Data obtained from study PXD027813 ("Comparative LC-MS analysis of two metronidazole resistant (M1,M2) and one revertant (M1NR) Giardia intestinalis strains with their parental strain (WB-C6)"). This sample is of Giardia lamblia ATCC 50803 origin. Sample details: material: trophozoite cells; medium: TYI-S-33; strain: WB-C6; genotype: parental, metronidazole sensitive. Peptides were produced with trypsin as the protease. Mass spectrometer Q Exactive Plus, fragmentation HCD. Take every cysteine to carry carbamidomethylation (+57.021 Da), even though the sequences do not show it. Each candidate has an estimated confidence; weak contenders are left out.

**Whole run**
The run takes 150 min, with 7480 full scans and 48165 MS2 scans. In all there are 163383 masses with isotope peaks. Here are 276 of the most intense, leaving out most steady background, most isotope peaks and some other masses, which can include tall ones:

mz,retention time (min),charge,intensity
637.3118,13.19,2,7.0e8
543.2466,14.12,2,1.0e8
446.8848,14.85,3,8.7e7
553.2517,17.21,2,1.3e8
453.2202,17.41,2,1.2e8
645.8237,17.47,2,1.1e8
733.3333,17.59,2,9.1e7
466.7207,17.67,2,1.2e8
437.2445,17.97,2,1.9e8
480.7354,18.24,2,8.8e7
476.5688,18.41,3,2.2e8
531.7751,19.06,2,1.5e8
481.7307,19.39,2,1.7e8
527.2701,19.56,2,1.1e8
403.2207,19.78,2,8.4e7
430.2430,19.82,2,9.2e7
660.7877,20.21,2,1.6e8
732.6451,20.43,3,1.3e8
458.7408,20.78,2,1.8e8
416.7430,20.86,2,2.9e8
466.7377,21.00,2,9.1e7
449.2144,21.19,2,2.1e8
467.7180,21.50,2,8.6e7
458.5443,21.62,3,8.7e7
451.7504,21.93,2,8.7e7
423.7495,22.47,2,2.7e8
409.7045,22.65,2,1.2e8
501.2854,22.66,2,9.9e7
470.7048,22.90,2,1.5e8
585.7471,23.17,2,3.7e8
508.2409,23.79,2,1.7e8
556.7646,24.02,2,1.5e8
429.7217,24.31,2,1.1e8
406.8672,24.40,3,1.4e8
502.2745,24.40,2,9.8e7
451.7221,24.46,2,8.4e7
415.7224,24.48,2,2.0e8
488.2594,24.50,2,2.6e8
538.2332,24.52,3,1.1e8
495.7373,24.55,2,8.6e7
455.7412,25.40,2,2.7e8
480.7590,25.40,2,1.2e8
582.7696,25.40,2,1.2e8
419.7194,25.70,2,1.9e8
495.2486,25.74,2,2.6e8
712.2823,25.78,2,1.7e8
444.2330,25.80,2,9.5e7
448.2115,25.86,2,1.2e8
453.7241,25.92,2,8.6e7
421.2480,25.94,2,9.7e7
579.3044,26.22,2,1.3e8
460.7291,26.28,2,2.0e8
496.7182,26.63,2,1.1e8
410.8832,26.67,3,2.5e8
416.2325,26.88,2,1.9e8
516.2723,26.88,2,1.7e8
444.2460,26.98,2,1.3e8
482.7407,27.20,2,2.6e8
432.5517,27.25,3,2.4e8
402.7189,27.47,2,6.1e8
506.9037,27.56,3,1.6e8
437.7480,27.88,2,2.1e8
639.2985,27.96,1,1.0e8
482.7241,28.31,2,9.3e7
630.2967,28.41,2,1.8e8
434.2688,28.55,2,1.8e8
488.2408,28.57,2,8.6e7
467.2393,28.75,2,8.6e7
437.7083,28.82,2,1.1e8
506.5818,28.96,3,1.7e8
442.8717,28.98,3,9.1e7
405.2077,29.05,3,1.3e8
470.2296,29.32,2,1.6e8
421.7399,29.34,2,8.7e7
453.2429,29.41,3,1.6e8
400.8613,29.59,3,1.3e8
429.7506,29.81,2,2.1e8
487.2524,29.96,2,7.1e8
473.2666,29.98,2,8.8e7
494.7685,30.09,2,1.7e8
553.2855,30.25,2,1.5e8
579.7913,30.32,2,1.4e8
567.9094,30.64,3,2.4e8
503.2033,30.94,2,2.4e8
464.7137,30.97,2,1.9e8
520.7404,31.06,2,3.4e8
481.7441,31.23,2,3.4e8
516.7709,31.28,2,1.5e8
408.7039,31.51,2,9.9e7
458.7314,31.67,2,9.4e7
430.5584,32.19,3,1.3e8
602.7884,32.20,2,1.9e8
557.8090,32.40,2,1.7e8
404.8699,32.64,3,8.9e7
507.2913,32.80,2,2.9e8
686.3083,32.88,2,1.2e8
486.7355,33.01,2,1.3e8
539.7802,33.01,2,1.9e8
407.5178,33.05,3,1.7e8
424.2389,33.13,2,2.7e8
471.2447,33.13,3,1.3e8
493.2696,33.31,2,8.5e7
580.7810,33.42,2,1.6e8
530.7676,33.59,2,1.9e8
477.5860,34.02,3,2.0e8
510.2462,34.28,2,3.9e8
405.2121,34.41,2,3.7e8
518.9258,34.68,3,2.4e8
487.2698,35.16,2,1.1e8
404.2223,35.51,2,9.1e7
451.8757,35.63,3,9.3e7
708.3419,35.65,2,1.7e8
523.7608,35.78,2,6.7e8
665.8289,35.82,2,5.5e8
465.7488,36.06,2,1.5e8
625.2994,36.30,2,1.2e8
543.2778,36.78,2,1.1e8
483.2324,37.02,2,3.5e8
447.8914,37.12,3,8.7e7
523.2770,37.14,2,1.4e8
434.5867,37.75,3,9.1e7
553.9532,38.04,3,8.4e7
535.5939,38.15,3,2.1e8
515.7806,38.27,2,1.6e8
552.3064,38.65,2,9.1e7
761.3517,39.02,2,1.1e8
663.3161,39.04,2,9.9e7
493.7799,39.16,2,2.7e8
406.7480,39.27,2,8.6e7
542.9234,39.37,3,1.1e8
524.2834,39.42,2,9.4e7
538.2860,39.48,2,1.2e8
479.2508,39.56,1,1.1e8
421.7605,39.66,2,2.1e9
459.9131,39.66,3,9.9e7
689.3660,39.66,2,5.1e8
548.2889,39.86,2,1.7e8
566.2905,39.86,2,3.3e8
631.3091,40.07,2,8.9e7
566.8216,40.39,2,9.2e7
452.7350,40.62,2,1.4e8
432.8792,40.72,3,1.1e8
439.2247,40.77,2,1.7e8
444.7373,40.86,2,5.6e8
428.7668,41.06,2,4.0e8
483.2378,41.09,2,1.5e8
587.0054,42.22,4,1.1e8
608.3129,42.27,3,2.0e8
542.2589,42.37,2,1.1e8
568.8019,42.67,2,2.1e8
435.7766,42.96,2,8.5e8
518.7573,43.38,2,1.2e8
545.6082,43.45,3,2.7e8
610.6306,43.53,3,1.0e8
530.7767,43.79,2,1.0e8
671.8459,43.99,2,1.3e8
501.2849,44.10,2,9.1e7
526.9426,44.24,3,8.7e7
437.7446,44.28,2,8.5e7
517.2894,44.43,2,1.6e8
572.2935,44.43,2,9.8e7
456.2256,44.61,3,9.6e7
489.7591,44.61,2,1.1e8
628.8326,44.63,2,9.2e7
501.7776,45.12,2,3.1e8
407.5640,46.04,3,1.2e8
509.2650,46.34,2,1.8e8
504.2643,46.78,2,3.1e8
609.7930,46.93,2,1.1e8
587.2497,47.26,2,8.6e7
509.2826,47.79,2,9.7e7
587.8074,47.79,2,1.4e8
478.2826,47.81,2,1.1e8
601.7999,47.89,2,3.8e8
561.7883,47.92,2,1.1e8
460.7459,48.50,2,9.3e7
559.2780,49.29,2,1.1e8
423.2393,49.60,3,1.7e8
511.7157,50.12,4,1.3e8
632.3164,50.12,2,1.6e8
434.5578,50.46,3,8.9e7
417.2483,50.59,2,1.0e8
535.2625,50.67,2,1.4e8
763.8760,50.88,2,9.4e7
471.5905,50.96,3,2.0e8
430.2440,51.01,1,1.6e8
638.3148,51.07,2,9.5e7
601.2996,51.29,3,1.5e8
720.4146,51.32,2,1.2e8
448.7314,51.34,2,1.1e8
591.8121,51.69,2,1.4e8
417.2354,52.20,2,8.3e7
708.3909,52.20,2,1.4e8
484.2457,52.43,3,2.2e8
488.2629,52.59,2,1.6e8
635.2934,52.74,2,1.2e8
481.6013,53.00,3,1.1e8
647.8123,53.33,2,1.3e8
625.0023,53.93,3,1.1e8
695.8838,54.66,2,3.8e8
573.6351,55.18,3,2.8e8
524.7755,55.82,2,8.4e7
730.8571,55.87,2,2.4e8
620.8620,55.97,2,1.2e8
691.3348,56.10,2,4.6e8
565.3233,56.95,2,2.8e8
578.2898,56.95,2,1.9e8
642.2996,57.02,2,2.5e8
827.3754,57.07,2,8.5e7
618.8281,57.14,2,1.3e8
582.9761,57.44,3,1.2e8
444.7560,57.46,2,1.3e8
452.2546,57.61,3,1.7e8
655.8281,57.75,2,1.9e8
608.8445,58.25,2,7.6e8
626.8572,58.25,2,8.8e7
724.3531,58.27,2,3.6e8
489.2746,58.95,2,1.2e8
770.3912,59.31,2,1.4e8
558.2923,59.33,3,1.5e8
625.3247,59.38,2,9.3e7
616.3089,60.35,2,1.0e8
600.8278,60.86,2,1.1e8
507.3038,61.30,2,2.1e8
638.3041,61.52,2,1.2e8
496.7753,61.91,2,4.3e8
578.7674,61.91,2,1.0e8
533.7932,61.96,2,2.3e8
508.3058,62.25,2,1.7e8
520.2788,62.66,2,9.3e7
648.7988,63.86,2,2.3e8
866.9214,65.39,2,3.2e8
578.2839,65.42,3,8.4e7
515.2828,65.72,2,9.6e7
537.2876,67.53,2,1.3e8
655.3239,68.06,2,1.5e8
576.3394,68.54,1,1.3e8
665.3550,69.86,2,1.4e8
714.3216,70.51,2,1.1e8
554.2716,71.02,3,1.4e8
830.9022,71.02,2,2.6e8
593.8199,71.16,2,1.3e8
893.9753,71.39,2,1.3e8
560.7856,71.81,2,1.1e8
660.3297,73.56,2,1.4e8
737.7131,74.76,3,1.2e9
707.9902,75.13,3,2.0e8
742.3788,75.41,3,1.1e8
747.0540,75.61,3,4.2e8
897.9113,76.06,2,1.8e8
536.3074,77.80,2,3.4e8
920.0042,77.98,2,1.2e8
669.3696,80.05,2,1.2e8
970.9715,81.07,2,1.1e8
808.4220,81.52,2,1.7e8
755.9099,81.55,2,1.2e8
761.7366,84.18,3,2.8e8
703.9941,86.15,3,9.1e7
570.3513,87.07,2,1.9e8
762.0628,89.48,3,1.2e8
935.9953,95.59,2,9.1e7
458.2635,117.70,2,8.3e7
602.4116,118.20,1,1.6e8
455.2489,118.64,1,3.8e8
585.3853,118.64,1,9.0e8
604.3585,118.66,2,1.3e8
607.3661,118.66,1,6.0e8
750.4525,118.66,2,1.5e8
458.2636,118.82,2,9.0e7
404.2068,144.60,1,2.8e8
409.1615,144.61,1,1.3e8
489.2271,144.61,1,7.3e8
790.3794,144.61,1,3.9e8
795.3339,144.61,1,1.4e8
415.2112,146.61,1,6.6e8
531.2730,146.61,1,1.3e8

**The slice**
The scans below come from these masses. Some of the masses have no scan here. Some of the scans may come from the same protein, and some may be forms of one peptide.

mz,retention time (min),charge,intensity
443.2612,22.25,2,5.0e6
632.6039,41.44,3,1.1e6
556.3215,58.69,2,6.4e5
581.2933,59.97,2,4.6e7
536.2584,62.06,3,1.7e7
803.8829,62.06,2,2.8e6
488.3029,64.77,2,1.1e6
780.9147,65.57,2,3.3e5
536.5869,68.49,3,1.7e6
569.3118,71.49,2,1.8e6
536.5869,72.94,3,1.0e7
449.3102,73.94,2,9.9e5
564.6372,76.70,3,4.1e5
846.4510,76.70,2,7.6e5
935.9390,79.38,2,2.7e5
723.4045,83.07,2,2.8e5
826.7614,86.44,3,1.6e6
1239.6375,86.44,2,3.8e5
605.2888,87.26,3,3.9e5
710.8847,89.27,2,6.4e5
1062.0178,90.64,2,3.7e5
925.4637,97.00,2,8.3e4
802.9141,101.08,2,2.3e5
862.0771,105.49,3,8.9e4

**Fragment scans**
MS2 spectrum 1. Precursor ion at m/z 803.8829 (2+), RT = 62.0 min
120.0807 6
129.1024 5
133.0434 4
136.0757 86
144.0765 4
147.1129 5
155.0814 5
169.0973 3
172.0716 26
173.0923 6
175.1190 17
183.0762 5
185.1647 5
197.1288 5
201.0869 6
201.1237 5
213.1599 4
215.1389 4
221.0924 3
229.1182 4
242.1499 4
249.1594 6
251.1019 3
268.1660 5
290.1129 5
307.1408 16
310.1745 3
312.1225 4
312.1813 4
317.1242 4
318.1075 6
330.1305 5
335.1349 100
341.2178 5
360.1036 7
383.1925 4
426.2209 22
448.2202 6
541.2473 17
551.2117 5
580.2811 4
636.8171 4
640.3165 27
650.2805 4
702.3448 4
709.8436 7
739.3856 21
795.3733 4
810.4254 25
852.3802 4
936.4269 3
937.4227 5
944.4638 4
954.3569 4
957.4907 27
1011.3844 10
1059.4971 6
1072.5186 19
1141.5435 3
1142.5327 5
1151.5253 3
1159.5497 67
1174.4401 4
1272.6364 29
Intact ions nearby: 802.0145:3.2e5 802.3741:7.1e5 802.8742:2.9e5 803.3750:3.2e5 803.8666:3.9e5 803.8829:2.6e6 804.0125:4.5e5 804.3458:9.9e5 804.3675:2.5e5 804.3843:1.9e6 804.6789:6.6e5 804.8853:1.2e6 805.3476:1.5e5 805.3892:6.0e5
Best candidate: NGYISDFAVVDNHR
Estimated confidence: firm
Matched peaks: 335.1349 [b(3)], 136.0757 [Imm-Y], 1159.5497 [y(10)], 1272.6364 [y(11)], 957.4907 [y(8)], 640.3165 [y(5)], 172.0716 [b(2)], 810.4254 [y(7)], 426.2209 [y(3)], 739.3856 [y(6)], 1072.5186 [y(9)], 175.1190 [y(1)], 541.2473 [y(4)], 307.1408 [a(3)], 709.8436 [y(12)-NH3^2], 120.0807 [Imm-F], 318.1075 [b(3)-NH3], 448.2202 [b(4)], 1142.5327 [y(10)-NH3], 201.1237 [internal IS], 580.2811 [y(10)^2], 650.2805 [b(6)], 312.1813 [y(2)], 795.3733 [precursor-NH3^2], 636.8171 [y(11)^2], 317.1242 [b(3)-H2O], 144.0765 [a(2)], 221.0924 [internal GY], 1141.5435 [y(10)-H2O]

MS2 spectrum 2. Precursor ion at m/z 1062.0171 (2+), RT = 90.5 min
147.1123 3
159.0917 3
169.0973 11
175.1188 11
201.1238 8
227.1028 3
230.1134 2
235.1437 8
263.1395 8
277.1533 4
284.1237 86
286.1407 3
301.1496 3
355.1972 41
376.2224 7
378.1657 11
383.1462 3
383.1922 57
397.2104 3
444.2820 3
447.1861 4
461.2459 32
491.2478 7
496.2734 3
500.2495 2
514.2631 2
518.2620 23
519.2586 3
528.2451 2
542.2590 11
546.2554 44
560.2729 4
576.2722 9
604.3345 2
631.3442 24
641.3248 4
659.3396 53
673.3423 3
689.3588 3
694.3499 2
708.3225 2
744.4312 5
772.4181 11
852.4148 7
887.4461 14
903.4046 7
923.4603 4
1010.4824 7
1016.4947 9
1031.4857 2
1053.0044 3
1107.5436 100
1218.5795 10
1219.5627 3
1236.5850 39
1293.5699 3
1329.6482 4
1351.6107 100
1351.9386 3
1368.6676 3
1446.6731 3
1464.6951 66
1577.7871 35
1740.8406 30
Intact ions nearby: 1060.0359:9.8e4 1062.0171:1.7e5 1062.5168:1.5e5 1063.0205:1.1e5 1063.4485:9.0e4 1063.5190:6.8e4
Best candidate: PADVYLIDEPSAYLDASQR
Estimated confidence: firm
Matched peaks: 1351.6107 [y(12)], 1107.5436 [y(10)], 284.1237 [b(3)], 1464.6951 [y(13)], 383.1922 [b(4)], 659.3396 [b(6)], 546.2554 [b(5)], 355.1972 [a(4)], 1236.5850 [y(11)], 1577.7871 [y(14)], 461.2459 [y(4)], 1740.8406 [y(15)], 631.3442 [a(6)], 518.2620 [a(5)], 887.4461 [b(8)], 175.1188 [y(1)], 169.0973 [b(2)], 772.4181 [b(7)], 378.1657 [internal DVY], 1218.5795 [y(11)-H2O], 576.2722 [y(5)], 1016.4947 [b(9)], 263.1395 [internal VY], 235.1437 [internal VY-CO], 376.2224 [internal VYL], 1010.4824 [y(9)], 852.4148 [y(7)], 491.2478 [internal DVYL], 744.4312 [a(7)], 277.1533 [internal YL], 641.3248 [b(6)-H2O], 923.4603 [y(8)], 227.1028 [internal EP], 1219.5627 [y(11)-NH3], 689.3588 [y(6)], 1446.6731 [y(13)-H2O], 1053.0044 [precursor-H2O^2], 286.1407 [internal ADV], 528.2451 [b(5)-H2O]

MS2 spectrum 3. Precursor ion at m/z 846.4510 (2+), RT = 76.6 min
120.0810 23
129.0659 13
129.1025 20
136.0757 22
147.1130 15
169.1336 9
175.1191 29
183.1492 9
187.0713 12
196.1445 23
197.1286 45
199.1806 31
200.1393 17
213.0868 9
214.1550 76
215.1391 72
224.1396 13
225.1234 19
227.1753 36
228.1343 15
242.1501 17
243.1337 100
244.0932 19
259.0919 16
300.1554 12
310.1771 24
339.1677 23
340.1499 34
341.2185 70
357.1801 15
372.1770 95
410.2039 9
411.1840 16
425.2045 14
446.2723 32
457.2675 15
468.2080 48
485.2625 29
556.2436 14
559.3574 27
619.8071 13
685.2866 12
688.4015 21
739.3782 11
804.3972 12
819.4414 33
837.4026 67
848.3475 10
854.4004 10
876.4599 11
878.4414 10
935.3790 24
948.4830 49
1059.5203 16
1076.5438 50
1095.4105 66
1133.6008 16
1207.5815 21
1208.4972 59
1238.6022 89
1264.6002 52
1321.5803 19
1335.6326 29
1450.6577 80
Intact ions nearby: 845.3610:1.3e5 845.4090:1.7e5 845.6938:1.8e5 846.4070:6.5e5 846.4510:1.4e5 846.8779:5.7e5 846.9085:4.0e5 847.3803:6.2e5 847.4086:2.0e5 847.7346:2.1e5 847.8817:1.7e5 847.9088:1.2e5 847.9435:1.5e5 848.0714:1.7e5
Best candidate: IINLPSSLDSQVSYR
Estimated confidence: good
Matched peaks: 1238.6022 [y(11)], 341.2185 [b(3)], 227.1753 [b(2)], 199.1806 [a(2)], 175.1191 [y(1)], 136.0757 [Imm-Y], 619.8071 [y(11)^2], 739.3782 [y(6)], 854.4004 [y(7)]
Apparently also in the isolation window: IEEIICSYEMDYK (2+, m/z 846.88): 147.1130 [y(1)], 243.1337 [b(2)], 310.1771 [y(2)], 372.1770 [b(3)], 425.2045 [y(3)], 485.2625 [b(4)], 556.2436 [y(4)], 685.2866 [y(5)], 848.3475 [y(6)], 935.3790 [y(7)], 1095.4105 [y(8)], 1208.4972 [y(9)], 1321.5803 [y(10)]

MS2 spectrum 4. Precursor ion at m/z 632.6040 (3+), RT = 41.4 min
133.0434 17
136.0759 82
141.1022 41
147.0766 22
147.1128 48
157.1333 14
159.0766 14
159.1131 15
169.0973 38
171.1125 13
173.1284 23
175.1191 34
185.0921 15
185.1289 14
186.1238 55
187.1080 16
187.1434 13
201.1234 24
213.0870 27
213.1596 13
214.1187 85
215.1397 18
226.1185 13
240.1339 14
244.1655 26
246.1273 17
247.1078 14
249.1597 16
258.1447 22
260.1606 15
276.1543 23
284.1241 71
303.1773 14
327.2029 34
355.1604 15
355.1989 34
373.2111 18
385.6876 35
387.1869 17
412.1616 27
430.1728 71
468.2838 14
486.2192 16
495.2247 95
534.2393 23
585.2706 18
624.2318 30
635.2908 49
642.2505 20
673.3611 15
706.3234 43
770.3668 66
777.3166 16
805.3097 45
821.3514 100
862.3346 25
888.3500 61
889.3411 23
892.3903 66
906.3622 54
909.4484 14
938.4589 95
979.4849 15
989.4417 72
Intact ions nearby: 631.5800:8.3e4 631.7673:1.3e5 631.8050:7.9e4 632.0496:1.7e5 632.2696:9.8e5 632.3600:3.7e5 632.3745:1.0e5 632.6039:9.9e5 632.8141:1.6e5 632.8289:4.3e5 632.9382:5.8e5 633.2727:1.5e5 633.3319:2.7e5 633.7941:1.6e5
Best candidate: EYHPDYTPADATEEEK with an M+1 precursor
Estimated confidence: firm
Matched peaks: 821.3514 [y(7)], 495.2247 [y(9)^2], 136.0759 [Imm-Y], 989.4417 [y(9)], 430.1728 [b(3)], 284.1241 [internal PAD], 892.3903 [y(8)], 888.3500 [b(7)-H2O], 906.3622 [b(7)], 635.2908 [y(5)], 147.1128 [y(1)], 805.3097 [b(6)], 706.3234 [y(6)], 141.1022 [internal PA-CO], 169.0973 [internal PA], 412.1616 [b(3)-H2O], 213.0870 [internal PD], 534.2393 [y(4)], 276.1543 [y(2)], 258.1447 [y(2)-H2O], 642.2505 [b(5)], 387.1869 [y(3)-H2O], 777.3166 [a(6)], 486.2192 [y(9)-H2O^2], 355.1604 [internal PADA], 185.0921 [internal PD-CO]

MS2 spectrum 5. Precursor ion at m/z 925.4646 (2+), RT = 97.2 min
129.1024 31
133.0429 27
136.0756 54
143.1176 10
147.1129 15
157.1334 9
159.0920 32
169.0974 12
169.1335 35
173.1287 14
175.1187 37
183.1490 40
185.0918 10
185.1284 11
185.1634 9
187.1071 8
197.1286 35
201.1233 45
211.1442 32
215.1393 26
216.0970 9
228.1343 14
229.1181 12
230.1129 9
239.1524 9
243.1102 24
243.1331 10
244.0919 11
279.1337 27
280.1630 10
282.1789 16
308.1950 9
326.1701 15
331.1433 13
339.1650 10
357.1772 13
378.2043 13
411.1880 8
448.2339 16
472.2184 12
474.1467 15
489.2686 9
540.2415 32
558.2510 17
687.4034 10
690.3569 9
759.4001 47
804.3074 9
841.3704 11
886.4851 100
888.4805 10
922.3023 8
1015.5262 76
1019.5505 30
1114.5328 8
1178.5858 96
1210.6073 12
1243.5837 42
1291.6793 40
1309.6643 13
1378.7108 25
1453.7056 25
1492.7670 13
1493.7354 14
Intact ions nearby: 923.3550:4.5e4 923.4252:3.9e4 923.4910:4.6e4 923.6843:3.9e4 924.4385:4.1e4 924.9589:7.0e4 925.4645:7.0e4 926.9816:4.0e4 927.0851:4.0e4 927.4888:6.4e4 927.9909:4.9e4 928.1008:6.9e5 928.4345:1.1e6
Best candidate: DIQNSLYEPVEILCR with an M+1 precursor
Estimated confidence: firm
Matched peaks: 886.4851 [y(7)], 1178.5858 [y(9)], 1015.5262 [y(8)], 136.0756 [Imm-Y], 201.1233 [a(2)], 1291.6793 [y(10)], 175.1187 [y(1)], 169.1335 [internal PV-CO], 197.1286 [internal PV], 540.2415 [b(5)-H2O], 133.0429 [Imm-C(cam)], 215.1393 [internal EI-CO], 1378.7108 [y(11)], 243.1102 [internal QN], 558.2510 [b(5)], 448.2339 [y(3)], 326.1701 [internal EPV], 357.1772 [b(3)], 1492.7670 [y(12)], 229.1181 [b(2)], 243.1331 [internal EI], 339.1650 [b(3)-H2O], 690.3569 [y(5)]

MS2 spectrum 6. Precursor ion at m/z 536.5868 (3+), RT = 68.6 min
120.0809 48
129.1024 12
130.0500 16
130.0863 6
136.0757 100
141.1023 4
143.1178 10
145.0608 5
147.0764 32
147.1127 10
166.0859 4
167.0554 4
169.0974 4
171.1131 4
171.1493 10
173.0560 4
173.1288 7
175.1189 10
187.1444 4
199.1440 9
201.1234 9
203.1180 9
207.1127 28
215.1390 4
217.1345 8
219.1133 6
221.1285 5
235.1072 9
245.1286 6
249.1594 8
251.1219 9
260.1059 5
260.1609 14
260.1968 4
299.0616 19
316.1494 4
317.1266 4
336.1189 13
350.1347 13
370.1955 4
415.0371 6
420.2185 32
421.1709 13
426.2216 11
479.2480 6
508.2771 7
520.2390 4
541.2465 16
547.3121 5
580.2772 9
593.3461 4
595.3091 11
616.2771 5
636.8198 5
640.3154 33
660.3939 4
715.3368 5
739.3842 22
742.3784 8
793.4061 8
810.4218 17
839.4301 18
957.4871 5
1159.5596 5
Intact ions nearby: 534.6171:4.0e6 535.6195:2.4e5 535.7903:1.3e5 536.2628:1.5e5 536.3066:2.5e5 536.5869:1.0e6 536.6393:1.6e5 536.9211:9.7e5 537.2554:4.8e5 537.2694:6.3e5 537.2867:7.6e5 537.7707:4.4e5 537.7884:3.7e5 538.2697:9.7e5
Compared with scan 1, the neutral mass is about 0.99 Da heavier. The peaks in common include that scan's y(3), y(4), y(5), y(6), y(7), y(8), y(10)^2 and y(11)^2. Shifted by that mass: scan 1's b(2) to 173.0560, b(3) to 336.1189.
Best candidate: N[+0.9840]GYISDFAVVDNHR
Estimated confidence: good
Matched peaks: 136.0757 [Imm-Y], 120.0809 [Imm-F], 640.3154 [y(5)], 739.3842 [y(6)], 810.4218 [y(7)], 541.2465 [y(4)], 336.1189 [b(3)], 350.1347 [internal SDF], 421.1709 [internal SDFA], 426.2216 [y(3)], 171.1493 [internal VV-CO], 143.1178 [internal AV-CO], 175.1189 [y(1)], 580.2772 [y(10)^2], 201.1234 [internal IS], 199.1440 [internal VV], 173.1288 [internal IS-CO], 479.2480 [y(8)^2], 219.1133 [internal FA], 957.4871 [y(8)], 145.0608 [a(2)], 636.8198 [y(11)^2], 171.1131 [internal AV], 370.1955 [y(6)^2], 173.0560 [b(2)], 316.1494 [internal ISD]

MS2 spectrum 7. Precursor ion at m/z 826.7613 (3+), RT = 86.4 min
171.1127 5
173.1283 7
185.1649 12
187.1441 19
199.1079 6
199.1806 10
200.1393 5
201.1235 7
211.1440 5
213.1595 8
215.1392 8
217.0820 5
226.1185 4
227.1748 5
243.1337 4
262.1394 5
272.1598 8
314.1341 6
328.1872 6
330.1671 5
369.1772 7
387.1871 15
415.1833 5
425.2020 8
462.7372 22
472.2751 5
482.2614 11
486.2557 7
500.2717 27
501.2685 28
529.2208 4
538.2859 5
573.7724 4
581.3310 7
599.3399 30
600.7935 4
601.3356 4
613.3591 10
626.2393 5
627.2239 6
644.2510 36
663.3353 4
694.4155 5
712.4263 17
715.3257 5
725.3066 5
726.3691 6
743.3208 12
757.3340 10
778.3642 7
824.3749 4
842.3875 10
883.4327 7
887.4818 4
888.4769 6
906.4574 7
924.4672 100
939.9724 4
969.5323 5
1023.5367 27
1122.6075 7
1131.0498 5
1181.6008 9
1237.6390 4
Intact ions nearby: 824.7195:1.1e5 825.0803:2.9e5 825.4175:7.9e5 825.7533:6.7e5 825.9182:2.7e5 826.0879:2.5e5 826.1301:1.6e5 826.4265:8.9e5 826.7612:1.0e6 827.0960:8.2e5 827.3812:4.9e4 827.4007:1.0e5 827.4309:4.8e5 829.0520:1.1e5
Best candidate: VLDTAVIPTDTNDVVPTSTLYDK with an M+1 precursor
Estimated confidence: firm
Matched peaks: 924.4672 [y(8)], 644.2510 [internal PTDTND], 599.3399 [b(6)], 500.2717 [b(5)], 1023.5367 [y(9)], 462.7372 [y(8)^2], 187.1441 [internal TL-CO], 712.4263 [b(7)], 387.1871 [internal DTAV], 185.1649 [a(2)], 482.2614 [b(5)-H2O], 425.2020 [y(3)], 215.1392 [internal TL], 213.1595 [b(2)], 272.1598 [internal TAV], 581.3310 [b(6)-H2O], 1122.6075 [y(10)], 883.4327 [y(16)^2], 906.4574 [y(8)-H2O], 314.1341 [internal PTD], 328.1872 [b(3)], 726.3691 [y(6)], 199.1079 [internal PT], 262.1394 [y(2)], 211.1440 [internal IP], 694.4155 [b(7)-H2O], 538.2859 [y(4)], 330.1671 [internal LDT], 171.1127 [internal AV], 415.1833 [internal PTDT], 472.2751 [a(5)], 217.0820 [internal DT], 1237.6390 [y(11)], 663.3353 [internal PTSTLY], 939.9724 [y(17)^2]

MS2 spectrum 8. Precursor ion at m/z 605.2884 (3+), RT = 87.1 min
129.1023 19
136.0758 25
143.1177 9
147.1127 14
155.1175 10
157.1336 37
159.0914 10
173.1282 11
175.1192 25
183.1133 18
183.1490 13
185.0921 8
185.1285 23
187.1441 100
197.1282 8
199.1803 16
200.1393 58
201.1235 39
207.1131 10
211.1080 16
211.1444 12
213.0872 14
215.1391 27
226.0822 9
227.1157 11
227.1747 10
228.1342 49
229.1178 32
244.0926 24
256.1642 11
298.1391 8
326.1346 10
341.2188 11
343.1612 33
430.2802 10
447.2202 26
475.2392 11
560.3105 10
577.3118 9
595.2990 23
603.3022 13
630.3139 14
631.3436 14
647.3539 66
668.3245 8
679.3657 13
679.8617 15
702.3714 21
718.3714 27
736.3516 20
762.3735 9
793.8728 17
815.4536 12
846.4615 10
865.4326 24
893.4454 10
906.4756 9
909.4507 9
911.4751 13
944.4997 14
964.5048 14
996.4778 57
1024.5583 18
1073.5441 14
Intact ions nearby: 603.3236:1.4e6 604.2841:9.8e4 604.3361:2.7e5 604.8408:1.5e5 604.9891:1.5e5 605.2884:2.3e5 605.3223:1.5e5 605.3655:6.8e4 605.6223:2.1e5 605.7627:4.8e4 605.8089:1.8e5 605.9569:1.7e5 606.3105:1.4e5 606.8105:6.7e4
Best candidate: NLDPDWEEIVQHYR
Estimated confidence: firm
Matched peaks: 200.1393 [a(2)], 228.1342 [b(2)], 343.1612 [b(3)], 175.1192 [y(1)], 136.0758 [Imm-Y], 702.3714 [y(5)], 736.3516 [y(11)^2], 793.8728 [y(12)^2], 211.1080 [b(2)-NH3], 944.4997 [y(7)], 1073.5441 [y(8)], 630.3139 [y(9)^2], 603.3022 [y(4)], 815.4536 [y(6)], 341.2188 [internal IVQ], 475.2392 [y(3)], 159.0914 [Imm-W], 326.1346 [b(3)-NH3]

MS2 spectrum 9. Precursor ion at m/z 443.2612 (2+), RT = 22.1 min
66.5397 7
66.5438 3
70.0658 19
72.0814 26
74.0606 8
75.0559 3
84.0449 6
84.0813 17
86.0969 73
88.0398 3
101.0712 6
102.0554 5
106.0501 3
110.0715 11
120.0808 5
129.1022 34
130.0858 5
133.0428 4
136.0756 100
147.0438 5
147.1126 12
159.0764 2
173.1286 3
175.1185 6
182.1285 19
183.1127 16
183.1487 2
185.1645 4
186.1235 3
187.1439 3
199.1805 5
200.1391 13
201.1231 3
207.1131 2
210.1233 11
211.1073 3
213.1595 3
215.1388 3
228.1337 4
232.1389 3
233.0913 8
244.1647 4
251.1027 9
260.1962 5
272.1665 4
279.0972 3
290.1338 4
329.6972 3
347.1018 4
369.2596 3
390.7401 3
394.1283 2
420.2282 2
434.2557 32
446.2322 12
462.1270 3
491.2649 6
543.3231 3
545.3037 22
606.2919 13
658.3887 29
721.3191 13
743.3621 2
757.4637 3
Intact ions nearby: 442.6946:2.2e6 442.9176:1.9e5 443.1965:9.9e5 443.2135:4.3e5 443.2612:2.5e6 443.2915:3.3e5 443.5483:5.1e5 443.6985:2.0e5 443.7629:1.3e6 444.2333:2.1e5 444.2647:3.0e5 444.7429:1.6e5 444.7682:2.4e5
Best candidate: QVIVRPSS
Estimated confidence: firm
Matched peaks: 86.0969 [Imm-L/I], 434.2557 [precursor-H2O^2], 658.3887 [y(6)], 72.0814 [Imm-V], 545.3037 [y(5)], 70.0658 [Imm-P], 200.1391 [a(2)], 446.2322 [y(4)], 210.1233 [b(2)-H2O], 84.0449 [Imm-Q-NH3], 101.0712 [a(1)], 185.1645 [internal VI-CO], 290.1338 [y(3)], 228.1337 [b(2)], 329.6972 [y(6)^2], 88.0398 [y(1)-H2O], 369.2596 [internal IVR], 211.1073 [b(2)-NH3], 757.4637 [y(7)], 106.0501 [y(1)], 390.7401 [b(7)^2], 213.1595 [internal VI]

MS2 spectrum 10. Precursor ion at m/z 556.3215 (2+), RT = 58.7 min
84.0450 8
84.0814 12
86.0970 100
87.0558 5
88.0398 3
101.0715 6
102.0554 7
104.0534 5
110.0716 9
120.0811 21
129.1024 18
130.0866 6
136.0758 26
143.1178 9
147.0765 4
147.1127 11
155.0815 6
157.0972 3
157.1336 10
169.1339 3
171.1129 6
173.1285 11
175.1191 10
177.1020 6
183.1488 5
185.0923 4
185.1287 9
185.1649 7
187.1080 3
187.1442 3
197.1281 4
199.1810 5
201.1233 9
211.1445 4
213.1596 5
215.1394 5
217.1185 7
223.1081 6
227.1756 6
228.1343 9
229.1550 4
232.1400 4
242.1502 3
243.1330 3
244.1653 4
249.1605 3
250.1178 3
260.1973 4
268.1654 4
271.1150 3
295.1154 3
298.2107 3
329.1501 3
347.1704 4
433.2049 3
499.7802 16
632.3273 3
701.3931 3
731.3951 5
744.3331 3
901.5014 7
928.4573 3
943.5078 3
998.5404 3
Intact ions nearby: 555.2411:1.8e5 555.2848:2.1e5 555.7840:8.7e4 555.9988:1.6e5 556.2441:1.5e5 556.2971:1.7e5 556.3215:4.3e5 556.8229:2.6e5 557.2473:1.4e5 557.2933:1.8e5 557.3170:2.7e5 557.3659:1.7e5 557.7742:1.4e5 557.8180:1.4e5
Best candidate: IPGIVDQELK
Estimated confidence: firm
Matched peaks: 86.0970 [Imm-L/I], 129.1024 [y(1)-H2O], 499.7802 [y(9)^2], 84.0814 [Imm-K-NH3], 147.1127 [y(1)], 84.0450 [Imm-E-H2O], 901.5014 [y(8)], 102.0554 [Imm-E], 101.0715 [Imm-Q], 130.0866 [y(1)-NH3], 183.1488 [a(2)], 731.3951 [y(6)], 268.1654 [b(3)], 260.1973 [y(2)], 211.1445 [b(2)], 88.0398 [Imm-D], 632.3273 [y(5)]

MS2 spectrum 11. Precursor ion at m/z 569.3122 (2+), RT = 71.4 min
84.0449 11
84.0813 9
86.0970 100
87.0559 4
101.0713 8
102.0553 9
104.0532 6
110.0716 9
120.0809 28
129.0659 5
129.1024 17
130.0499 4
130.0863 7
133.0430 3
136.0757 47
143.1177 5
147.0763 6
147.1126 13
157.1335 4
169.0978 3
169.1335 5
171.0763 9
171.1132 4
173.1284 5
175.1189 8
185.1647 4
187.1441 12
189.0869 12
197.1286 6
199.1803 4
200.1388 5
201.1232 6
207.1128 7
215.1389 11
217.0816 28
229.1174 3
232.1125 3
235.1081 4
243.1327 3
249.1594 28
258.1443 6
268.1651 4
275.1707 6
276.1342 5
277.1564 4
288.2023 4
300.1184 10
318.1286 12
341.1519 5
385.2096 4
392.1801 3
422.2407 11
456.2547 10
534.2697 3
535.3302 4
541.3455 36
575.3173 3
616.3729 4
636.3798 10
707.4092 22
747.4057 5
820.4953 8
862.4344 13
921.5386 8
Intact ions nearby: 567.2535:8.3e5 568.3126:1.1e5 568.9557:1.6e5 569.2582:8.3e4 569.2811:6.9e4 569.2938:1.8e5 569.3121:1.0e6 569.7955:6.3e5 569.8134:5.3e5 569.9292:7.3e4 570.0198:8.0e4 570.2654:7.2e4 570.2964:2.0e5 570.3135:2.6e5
Best candidate: TDTLATIFQK
Estimated confidence: firm
Matched peaks: 86.0970 [Imm-L/I], 120.0809 [Imm-F], 217.0816 [b(2)], 707.4092 [y(6)], 129.1024 [y(1)-H2O], 147.1126 [y(1)], 189.0869 [a(2)], 318.1286 [b(3)], 187.1441 [internal TL-CO], 84.0449 [Imm-Q-NH3], 215.1389 [internal TL], 422.2407 [y(3)], 300.1184 [b(3)-H2O], 636.3798 [y(5)], 84.0813 [Imm-K-NH3], 921.5386 [y(8)], 101.0713 [Imm-Q], 820.4953 [y(7)], 130.0863 [y(1)-NH3], 197.1286 [internal TL-H2O], 258.1443 [y(2)-NH3], 275.1707 [y(2)], 276.1342 [internal FQ], 535.3302 [y(4)]

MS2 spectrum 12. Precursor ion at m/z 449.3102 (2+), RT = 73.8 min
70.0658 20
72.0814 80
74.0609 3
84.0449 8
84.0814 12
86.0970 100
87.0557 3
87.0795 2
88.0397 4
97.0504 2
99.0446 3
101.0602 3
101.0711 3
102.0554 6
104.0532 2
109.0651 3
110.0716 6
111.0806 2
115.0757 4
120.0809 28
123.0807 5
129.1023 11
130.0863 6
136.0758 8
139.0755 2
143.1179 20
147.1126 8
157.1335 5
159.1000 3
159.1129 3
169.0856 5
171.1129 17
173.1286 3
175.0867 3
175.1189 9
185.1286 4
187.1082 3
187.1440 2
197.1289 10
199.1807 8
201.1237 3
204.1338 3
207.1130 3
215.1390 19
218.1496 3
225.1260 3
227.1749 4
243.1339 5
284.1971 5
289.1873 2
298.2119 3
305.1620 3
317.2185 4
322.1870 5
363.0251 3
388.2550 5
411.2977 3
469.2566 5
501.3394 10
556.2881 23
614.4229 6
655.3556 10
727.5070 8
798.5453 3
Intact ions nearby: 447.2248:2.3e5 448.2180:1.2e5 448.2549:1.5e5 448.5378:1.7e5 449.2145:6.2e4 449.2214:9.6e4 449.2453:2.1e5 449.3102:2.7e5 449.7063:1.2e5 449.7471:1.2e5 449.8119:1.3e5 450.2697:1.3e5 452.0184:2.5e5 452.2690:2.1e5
Best candidate: VALILALGK
Estimated confidence: firm
Matched peaks: 86.0970 [Imm-L/I], 72.0814 [Imm-V], 143.1179 [a(2)], 171.1129 [b(2)], 84.0814 [Imm-K-NH3], 129.1023 [y(1)-H2O], 501.3394 [y(5)], 147.1126 [y(1)], 727.5070 [y(7)], 199.1807 [internal LI-CO], 614.4229 [y(6)], 130.0863 [y(1)-NH3], 157.1335 [internal AL-CO], 284.1971 [b(3)], 388.2550 [y(4)], 227.1749 [internal LI], 317.2185 [y(3)], 185.1286 [internal AL], 204.1338 [y(2)], 298.2119 [internal ALI], 798.5453 [y(8)], 187.1082 [y(2)-NH3], 411.2977 [internal ALIL]

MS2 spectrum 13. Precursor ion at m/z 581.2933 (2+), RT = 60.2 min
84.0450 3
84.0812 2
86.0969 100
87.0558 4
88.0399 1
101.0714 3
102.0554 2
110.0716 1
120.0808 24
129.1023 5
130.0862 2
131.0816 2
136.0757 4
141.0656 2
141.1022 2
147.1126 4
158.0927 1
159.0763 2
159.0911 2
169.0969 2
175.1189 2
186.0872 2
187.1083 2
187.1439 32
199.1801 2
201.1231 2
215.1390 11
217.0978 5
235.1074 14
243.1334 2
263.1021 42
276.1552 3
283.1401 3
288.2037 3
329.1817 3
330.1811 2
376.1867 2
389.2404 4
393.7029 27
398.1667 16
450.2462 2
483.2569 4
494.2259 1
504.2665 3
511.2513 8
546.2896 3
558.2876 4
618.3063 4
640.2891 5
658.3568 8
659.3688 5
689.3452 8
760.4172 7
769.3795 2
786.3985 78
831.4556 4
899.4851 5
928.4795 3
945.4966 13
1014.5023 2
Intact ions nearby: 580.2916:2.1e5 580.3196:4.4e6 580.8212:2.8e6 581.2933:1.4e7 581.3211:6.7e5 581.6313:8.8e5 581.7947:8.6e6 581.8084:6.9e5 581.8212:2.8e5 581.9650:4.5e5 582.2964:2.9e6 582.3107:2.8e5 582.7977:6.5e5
Best candidate: FDIPANDIEK
Estimated confidence: firm
Matched peaks: 86.0969 [Imm-L/I], 786.3985 [y(7)], 263.1021 [b(2)], 393.7029 [y(7)^2], 120.0808 [Imm-F], 398.1667 [internal PAND], 235.1074 [a(2)], 215.1390 [internal IE-CO], 689.3452 [y(6)], 511.2513 [internal PANDI], 129.1023 [y(1)-H2O], 899.4851 [y(8)], 640.2891 [internal PANDIE], 147.1126 [y(1)], 618.3063 [y(5)], 87.0558 [Imm-N], 389.2404 [y(3)], 283.1401 [internal PAN], 504.2665 [y(4)], 84.0450 [Imm-E-H2O], 276.1552 [y(2)], 141.1022 [internal PA-CO], 84.0812 [Imm-K-NH3], 769.3795 [y(7)-NH3], 450.2462 [y(8)^2], 243.1334 [internal IE], 1014.5023 [y(9)], 186.0872 [internal AN], 376.1867 [b(3)], 130.0862 [y(1)-NH3], 169.0969 [internal PA], 102.0554 [Imm-E], 158.0927 [internal AN-CO], 88.0399 [Imm-D]

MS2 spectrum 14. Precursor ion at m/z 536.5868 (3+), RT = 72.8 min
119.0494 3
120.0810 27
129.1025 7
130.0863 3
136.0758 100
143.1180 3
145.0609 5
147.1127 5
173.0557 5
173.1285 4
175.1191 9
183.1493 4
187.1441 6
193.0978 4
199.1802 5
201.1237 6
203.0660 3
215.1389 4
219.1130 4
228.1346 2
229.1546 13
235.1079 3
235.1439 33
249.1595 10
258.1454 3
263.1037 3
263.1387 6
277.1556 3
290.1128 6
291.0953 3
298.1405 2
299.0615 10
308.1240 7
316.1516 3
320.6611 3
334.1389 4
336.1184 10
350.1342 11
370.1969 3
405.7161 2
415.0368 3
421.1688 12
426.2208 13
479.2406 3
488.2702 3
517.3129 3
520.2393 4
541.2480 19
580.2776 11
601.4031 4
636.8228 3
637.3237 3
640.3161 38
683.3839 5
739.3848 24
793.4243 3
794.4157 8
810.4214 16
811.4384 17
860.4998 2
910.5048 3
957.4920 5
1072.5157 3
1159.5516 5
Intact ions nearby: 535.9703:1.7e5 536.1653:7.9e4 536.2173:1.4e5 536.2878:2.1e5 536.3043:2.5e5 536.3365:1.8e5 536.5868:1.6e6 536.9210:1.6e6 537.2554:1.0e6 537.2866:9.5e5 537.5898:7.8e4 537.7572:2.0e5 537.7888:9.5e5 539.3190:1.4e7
The same precursor as scan 6, but 4 min later. The peaks in common include scan 6's y(4), y(5), y(6), y(6)^2, y(7), y(8), y(10)^2 and y(11)^2.
Best candidate: N[+0.9840]GYISDFAVVDNHR
Estimated confidence: firm
Matched peaks: 136.0758 [Imm-Y], 640.3161 [y(5)], 120.0810 [Imm-F], 739.3848 [y(6)], 541.2480 [y(4)], 810.4214 [y(7)], 426.2208 [y(3)], 421.1688 [internal SDFA], 350.1342 [internal SDF], 580.2776 [y(10)^2], 336.1184 [b(3)], 249.1595 [internal YI-CO], 175.1191 [y(1)], 308.1240 [a(3)], 201.1237 [internal IS], 145.0609 [a(2)], 173.0557 [b(2)], 957.4920 [y(8)], 1159.5516 [y(10)], 334.1389 [internal DFA], 173.1285 [internal IS-CO], 219.1130 [internal FA], 203.0660 [internal SD], 320.6611 [y(5)^2], 479.2406 [y(12)^3], 316.1516 [internal ISD], 277.1556 [internal YI], 235.1079 [internal DF-CO], 263.1037 [internal DF], 370.1969 [y(6)^2], 637.3237 [y(11)^2+i], 636.8228 [y(11)^2], 1072.5157 [y(9)], 405.7161 [y(7)^2], 298.1405 [internal ISD-H2O]

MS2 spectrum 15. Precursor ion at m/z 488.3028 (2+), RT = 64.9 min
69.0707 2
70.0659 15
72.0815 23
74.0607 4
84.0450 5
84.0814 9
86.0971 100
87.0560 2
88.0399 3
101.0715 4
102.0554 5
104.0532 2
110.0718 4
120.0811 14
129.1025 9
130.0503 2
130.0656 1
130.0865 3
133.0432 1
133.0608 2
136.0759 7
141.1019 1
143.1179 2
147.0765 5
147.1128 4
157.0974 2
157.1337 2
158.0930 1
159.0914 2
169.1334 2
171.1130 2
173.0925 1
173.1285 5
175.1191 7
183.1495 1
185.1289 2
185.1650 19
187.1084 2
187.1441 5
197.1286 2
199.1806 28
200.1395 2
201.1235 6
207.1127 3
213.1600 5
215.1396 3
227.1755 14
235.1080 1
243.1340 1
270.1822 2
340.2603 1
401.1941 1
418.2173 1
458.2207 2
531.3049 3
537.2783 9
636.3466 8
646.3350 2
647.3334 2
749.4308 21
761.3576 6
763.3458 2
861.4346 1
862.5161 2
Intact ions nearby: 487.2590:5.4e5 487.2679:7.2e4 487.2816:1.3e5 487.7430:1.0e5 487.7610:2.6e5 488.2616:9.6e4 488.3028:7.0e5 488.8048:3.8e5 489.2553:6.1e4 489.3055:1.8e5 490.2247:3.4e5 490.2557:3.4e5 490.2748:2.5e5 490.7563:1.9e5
Best candidate: IILVSQFR
Estimated confidence: firm
Matched peaks: 86.0971 [Imm-L/I], 199.1806 [a(2)], 72.0815 [Imm-V], 749.4308 [y(6)], 185.1650 [internal LV-CO], 120.0811 [Imm-F], 227.1755 [b(2)], 537.2783 [y(4)], 636.3466 [y(5)], 175.1191 [y(1)], 213.1600 [internal LV], 84.0450 [Imm-Q-NH3], 101.0715 [Imm-Q], 862.5161 [y(7)], 187.1084 [internal VS], 158.0930 [y(1)-NH3], 340.2603 [b(3)]

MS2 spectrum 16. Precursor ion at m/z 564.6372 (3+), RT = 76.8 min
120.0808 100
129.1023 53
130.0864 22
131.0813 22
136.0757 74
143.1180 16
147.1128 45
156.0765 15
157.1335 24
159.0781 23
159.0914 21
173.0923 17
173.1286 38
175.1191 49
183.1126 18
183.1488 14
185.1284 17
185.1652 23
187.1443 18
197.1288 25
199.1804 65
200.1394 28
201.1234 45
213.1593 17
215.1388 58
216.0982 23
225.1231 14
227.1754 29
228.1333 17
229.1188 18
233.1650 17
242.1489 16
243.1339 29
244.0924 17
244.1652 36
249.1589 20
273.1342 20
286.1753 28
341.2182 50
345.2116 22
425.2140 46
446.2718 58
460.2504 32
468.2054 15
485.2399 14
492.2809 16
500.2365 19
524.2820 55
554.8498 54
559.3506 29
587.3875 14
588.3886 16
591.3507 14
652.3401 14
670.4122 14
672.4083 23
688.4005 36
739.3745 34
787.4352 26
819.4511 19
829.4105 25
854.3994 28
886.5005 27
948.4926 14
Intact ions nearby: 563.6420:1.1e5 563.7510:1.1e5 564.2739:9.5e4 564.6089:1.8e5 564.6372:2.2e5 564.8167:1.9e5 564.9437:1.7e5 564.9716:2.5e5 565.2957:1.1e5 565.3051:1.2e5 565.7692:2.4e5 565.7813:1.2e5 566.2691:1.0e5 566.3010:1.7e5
Same neutral mass as scan 3, at another charge and at about the same time. Recurring here: that scan's b(2), b(3), y(1), y(6) and y(7).
Best candidate: IINLPSSLDSQVSYR
Estimated confidence: firm
Matched peaks: 136.0757 [Imm-Y], 199.1804 [a(2)], 524.2820 [y(4)], 341.2182 [b(3)], 175.1191 [y(1)], 425.2140 [y(3)], 739.3745 [y(6)], 227.1754 [b(2)], 854.3994 [y(7)], 500.2365 [internal PSSLD], 652.3401 [y(5)]

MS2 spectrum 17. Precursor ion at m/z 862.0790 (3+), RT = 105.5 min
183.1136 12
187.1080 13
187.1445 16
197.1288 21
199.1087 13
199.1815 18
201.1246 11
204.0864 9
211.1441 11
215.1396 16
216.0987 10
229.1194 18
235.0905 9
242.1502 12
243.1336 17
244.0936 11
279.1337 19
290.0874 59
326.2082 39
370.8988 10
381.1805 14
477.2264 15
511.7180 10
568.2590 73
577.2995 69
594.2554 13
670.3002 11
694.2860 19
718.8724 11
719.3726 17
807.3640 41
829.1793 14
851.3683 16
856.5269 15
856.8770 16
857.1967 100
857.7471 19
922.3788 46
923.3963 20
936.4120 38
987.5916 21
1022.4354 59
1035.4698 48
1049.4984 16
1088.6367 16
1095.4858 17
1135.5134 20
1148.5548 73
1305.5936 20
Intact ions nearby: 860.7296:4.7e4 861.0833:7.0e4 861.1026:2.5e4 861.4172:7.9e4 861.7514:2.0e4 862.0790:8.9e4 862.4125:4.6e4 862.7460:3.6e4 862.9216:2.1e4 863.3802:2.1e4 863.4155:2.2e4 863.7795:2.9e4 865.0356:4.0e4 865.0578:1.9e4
Best candidate: [+42.0106]-AQHGSAEGAGNLSTLILDDDPFDAK
Estimated confidence: good
Matched peaks: 568.2590 [b(12)^2], 1148.5548 [y(10)], 577.2995 [y(5)], 1022.4354 [b(11)], 1035.4698 [y(9)], 922.3788 [y(8)], 807.3640 [y(7)], 197.1288 [internal TL-H2O], 1305.5936 [b(14)-H2O], 1135.5134 [b(12)], 229.1194 [internal LD], 187.1445 [internal TL-CO], 851.3683 [b(9)], 215.1396 [internal TL], 594.2554 [b(6)], 201.1246 [y(2)-NH3], 216.0987 [internal GSA], 511.7180 [b(11)^2]

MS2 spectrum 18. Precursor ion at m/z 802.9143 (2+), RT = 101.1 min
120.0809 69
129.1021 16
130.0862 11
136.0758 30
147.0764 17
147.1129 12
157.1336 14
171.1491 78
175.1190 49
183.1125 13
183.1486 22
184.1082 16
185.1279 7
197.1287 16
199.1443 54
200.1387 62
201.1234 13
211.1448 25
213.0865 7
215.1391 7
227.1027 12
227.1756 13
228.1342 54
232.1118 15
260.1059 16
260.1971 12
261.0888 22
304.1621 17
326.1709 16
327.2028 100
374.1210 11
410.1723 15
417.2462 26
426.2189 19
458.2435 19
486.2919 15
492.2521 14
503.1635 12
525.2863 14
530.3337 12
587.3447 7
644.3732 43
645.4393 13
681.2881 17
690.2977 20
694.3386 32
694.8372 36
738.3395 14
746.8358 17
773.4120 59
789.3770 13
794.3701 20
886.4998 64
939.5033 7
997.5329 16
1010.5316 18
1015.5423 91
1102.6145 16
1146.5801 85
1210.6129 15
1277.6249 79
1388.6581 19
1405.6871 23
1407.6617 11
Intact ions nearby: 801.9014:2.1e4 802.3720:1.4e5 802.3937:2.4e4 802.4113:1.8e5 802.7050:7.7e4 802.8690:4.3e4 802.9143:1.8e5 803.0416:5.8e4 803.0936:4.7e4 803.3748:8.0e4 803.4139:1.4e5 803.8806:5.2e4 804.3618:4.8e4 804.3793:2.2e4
Best candidate: VVQMMELENLLER with an M+1 precursor
Estimated confidence: firm
Matched peaks: 327.2028 [b(3)], 1015.5423 [y(8)], 1146.5801 [y(9)], 1277.6249 [y(10)], 171.1491 [a(2)], 886.4998 [y(7)], 200.1387 [internal VQ-CO], 773.4120 [y(6)], 199.1443 [b(2)], 228.1342 [internal VQ], 175.1190 [y(1)], 644.3732 [y(5)], 694.8372 [y(11)-NH3^2], 694.3386 [y(11)-H2O^2], 417.2462 [y(3)], 1405.6871 [y(11)], 261.0888 [internal ME], 1388.6581 [y(11)-NH3], 458.2435 [b(4)], 304.1621 [y(2)], 997.5329 [y(8)-H2O], 260.1059 [internal QM], 232.1118 [internal QM-CO], 227.1756 [internal LL], 530.3337 [y(4)]

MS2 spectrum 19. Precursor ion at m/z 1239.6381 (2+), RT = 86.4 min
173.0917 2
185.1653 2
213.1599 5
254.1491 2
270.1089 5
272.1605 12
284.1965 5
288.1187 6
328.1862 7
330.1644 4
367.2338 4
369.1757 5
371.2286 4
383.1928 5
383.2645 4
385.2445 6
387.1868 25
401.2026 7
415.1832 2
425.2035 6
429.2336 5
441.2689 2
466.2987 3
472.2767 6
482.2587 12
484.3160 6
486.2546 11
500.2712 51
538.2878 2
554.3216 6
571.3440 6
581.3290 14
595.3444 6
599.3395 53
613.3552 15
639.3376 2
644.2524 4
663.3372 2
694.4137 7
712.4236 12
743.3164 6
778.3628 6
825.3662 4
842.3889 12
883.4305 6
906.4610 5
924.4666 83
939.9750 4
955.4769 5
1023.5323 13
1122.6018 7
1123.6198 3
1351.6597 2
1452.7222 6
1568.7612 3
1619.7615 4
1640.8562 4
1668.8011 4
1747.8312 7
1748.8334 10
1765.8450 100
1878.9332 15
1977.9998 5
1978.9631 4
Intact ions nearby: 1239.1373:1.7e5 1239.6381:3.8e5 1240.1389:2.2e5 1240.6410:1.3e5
Best candidate: VLDTAVIPTDTNDVVPTSTLYDK with an M+1 precursor
Estimated confidence: firm
Matched peaks: 1765.8450 [y(16)], 924.4666 [y(8)], 599.3395 [b(6)], 500.2712 [b(5)], 387.1868 [internal DTAV], 1878.9332 [y(17)], 581.3290 [b(6)-H2O], 1023.5323 [y(9)], 272.1605 [internal TAV], 482.2587 [b(5)-H2O], 712.4236 [b(7)], 1748.8334 [y(16)-NH3], 401.2026 [internal LDTA], 694.4137 [b(7)-H2O], 1122.6018 [y(10)], 328.1862 [b(3)], 1747.8312 [y(16)-H2O], 472.2767 [a(5)], 1452.7222 [y(13)], 883.4305 [y(16)^2], 385.2445 [internal TAVI], 425.2035 [y(3)], 571.3440 [a(6)], 288.1187 [internal DTA], 1977.9998 [y(18)], 429.2336 [b(4)], 213.1599 [b(2)], 284.1965 [internal AVI], 906.4610 [y(8)-H2O], 270.1089 [internal DTA-H2O], 939.9750 [y(17)^2], 330.1644 [internal LDT], 1668.8011 [y(15)], 644.2524 [internal PTDTND], 538.2878 [y(4)], 185.1653 [a(2)], 173.0917 [internal TA], 663.3372 [internal PTSTLY], 254.1491 [internal TAV-H2O], 415.1832 [internal PTDT], 639.3376 [y(5)]

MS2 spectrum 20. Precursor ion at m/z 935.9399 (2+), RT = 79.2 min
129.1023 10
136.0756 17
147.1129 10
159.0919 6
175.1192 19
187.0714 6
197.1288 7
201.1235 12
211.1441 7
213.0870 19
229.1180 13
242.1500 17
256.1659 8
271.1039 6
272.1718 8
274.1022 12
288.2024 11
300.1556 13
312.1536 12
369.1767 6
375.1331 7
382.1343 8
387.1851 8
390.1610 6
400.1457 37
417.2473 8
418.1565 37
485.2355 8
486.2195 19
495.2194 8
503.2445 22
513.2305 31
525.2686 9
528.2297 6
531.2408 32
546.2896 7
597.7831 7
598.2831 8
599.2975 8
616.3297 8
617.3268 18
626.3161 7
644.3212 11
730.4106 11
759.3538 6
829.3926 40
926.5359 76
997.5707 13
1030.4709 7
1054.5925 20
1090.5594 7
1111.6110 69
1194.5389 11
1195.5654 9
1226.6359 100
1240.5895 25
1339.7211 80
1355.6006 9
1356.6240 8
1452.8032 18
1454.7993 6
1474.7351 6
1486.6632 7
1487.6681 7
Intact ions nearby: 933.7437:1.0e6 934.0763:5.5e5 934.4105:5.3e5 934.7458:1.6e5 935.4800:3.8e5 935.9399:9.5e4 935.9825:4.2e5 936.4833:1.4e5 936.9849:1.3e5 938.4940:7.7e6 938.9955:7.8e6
Best candidate: AALQMDPDDQFLGSAYK with an M+1 precursor
Estimated confidence: fair
Matched peaks: 1240.5895 [y(11)], 136.0756 [Imm-Y], 147.1129 [y(1)], 129.1023 [y(1)-H2O], 525.2686 [y(5)], 1355.6006 [y(12)], 256.1659 [b(3)], 1487.6681 [y(13)+i], 1486.6632 [y(13)]

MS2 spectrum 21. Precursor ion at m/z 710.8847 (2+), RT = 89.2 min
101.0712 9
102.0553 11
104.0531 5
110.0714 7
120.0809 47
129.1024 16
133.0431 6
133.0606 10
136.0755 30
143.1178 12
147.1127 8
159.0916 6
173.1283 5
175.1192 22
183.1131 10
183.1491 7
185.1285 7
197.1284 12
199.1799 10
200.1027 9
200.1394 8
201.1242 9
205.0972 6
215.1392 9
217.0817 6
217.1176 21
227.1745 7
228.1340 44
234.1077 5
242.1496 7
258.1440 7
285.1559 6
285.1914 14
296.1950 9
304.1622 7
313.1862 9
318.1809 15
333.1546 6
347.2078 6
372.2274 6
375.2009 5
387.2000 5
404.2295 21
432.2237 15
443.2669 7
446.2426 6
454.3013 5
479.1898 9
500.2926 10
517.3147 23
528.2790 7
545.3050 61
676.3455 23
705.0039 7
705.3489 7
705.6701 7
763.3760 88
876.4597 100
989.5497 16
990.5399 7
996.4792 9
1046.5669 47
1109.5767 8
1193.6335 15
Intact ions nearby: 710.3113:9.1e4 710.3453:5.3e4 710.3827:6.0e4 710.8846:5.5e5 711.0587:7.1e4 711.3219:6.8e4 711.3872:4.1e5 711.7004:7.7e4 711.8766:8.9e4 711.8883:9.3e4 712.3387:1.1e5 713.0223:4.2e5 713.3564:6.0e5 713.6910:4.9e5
Best candidate: AGVFGIISMPSSVR
Estimated confidence: firm
Matched peaks: 876.4597 [b(9)], 763.3760 [y(7)], 545.3050 [b(6)], 1046.5669 [y(10)], 120.0809 [Imm-F], 228.1340 [b(3)], 676.3455 [y(6)], 517.3147 [a(6)], 175.1192 [y(1)], 404.2295 [a(5)], 989.5497 [y(9)], 1193.6335 [y(11)], 432.2237 [b(5)], 318.1809 [internal FGI], 183.1131 [internal IS-H2O], 199.1799 [internal II-CO], 201.1242 [internal IS], 101.0712 [a(2)], 200.1394 [a(3)], 227.1745 [internal II], 528.2790 [y(5)-NH3], 205.0972 [internal FG], 347.2078 [a(4)], 104.0531 [Imm-M], 173.1283 [internal IS-CO], 375.2009 [b(4)]

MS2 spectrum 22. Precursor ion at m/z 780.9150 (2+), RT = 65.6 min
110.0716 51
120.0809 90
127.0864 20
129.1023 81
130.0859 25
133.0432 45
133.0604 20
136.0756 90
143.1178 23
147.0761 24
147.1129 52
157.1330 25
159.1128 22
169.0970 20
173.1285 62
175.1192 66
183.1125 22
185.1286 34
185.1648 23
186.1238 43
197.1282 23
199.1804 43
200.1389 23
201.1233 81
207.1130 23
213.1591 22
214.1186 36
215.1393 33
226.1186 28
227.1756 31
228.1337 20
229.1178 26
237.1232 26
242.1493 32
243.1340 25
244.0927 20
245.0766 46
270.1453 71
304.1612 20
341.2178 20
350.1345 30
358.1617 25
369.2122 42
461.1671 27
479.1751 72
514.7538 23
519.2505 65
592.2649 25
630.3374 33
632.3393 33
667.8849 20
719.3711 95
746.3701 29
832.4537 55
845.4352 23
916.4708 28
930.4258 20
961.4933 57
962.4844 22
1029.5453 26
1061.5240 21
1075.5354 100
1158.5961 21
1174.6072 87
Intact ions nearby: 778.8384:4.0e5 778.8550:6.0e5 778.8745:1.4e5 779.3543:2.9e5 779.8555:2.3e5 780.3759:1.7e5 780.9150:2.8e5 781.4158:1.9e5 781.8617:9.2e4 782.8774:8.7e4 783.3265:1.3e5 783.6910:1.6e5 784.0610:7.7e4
Best candidate: LSSVVNELSISQER
Estimated confidence: firm
Matched peaks: 1075.5354 [y(9)], 719.3711 [y(6)], 1174.6072 [y(10)], 201.1233 [b(2)], 270.1453 [b(3)-H2O], 175.1192 [y(1)], 519.2505 [y(4)], 173.1285 [a(2)], 961.4933 [y(8)], 832.4537 [y(7)], 369.2122 [b(4)-H2O], 632.3393 [y(5)], 183.1125 [b(2)-H2O], 304.1612 [y(2)]

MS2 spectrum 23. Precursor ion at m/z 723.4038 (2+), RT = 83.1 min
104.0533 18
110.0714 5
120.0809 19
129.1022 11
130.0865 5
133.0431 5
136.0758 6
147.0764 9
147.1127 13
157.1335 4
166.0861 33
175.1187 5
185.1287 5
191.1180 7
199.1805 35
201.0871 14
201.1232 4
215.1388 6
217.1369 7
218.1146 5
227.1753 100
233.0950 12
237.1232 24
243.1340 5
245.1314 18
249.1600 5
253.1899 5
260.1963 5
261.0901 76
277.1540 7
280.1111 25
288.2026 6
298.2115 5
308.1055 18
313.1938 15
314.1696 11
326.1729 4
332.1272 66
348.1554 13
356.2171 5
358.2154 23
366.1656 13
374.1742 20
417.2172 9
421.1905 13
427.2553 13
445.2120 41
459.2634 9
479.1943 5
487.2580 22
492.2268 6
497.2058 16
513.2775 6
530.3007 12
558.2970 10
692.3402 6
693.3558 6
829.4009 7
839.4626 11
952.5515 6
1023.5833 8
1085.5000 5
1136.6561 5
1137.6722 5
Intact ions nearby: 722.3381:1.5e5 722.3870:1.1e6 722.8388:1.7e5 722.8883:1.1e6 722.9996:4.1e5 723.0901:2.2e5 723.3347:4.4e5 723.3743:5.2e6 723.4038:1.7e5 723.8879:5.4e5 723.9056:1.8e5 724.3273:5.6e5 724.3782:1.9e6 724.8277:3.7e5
Best candidate: unknown

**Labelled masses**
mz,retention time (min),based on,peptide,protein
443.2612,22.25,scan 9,QVIVRPSS,Ribosomal protein S15A (E2RU77)
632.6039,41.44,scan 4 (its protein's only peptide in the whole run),EYHPDYTPADATEEEK with an M+1 precursor,Chaperone protein dnaJ (A8BXW6) (rests on one peptide)
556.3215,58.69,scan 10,IPGIVDQELK,Uncharacterized protein (A8BK21)
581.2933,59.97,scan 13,FDIPANDIEK,Ribosomal protein S15A (E2RU77)
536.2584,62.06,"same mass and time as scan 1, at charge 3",NGYISDFAVVDNHR,Ribosomal protein S15A (E2RU77)
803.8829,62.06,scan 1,NGYISDFAVVDNHR,Ribosomal protein S15A (E2RU77)
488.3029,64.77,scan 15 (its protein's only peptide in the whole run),IILVSQFR,Chaperone protein dnaJ (A8BXW6) (rests on one peptide)
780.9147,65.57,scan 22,LSSVVNELSISQER,Uncharacterized protein (A8BK21)
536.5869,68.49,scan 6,N[+0.9840]GYISDFAVVDNHR,Ribosomal protein S15A (E2RU77)
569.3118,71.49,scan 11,TDTLATIFQK,RNase L inhibitor (E2RTS3)
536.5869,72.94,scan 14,N[+0.9840]GYISDFAVVDNHR,Ribosomal protein S15A (E2RU77)
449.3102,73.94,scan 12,VALILALGK,RNase L inhibitor (E2RTS3)
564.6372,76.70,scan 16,IINLPSSLDSQVSYR,RNase L inhibitor (E2RTS3)
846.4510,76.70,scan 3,IINLPSSLDSQVSYR,RNase L inhibitor (E2RTS3)
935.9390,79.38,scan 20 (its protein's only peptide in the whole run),AALQMDPDDQFLGSAYK with an M+1 precursor (uncertain),"Chaperone protein dnaJ (A8BXW6), if the peptide is right (rests on one peptide)"
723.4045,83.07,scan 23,unknown,-
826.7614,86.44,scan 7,VLDTAVIPTDTNDVVPTSTLYDK with an M+1 precursor,RNase L inhibitor (E2RTS3)
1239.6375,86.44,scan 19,VLDTAVIPTDTNDVVPTSTLYDK with an M+1 precursor,RNase L inhibitor (E2RTS3)
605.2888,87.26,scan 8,NLDPDWEEIVQHYR,RNase L inhibitor (E2RTS3)
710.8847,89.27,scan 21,AGVFGIISMPSSVR,RNase L inhibitor (E2RTS3)
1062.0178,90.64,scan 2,PADVYLIDEPSAYLDASQR,RNase L inhibitor (E2RTS3)
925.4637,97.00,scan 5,DIQNSLYEPVEILCR with an M+1 precursor,Uncharacterized protein (A8BB92)
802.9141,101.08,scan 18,VVQMMELENLLER with an M+1 precursor,RNase L inhibitor (E2RTS3)
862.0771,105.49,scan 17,[+42.0106]-AQHGSAEGAGNLSTLILDDDPFDAK,Uncharacterized protein (A8BB92)

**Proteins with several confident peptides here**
- Scans 1, 6, 9, 13 and 14: 3 peptides of Ribosomal protein S15A (GL50803_0015228, E2RU77). These scans cover residues 24-31, 44-57 and 79-88 of its 130 residues.
- Scans 2, 3, 7, 8, 11, 12, 16, 18, 19 and 21: 8 peptides of RNase L inhibitor (GL50803_007662, E2RTS3). These scans cover residues 78-92, 142-155, 190-199, 211-223, 306-319, 401-423 and 542-569 of its 674 residues.
- Scans 4 and 15: 2 peptides of Chaperone protein dnaJ (GL50803_0014843, A8BXW6). These scans cover residues 165-172 and 461-476 of its 570 residues. Scan 20 may belong here too.
- Scans 5 and 17: 2 peptides of Uncharacterized protein (GL50803_0095254, A8BB92). These scans cover residues 2-26 and 182-196 of its 914 residues.
- Scans 10 and 22: 2 peptides of Uncharacterized protein (GL50803_00103202, A8BK21). These scans cover residues 683-696 and 957-966 of its 1361 residues.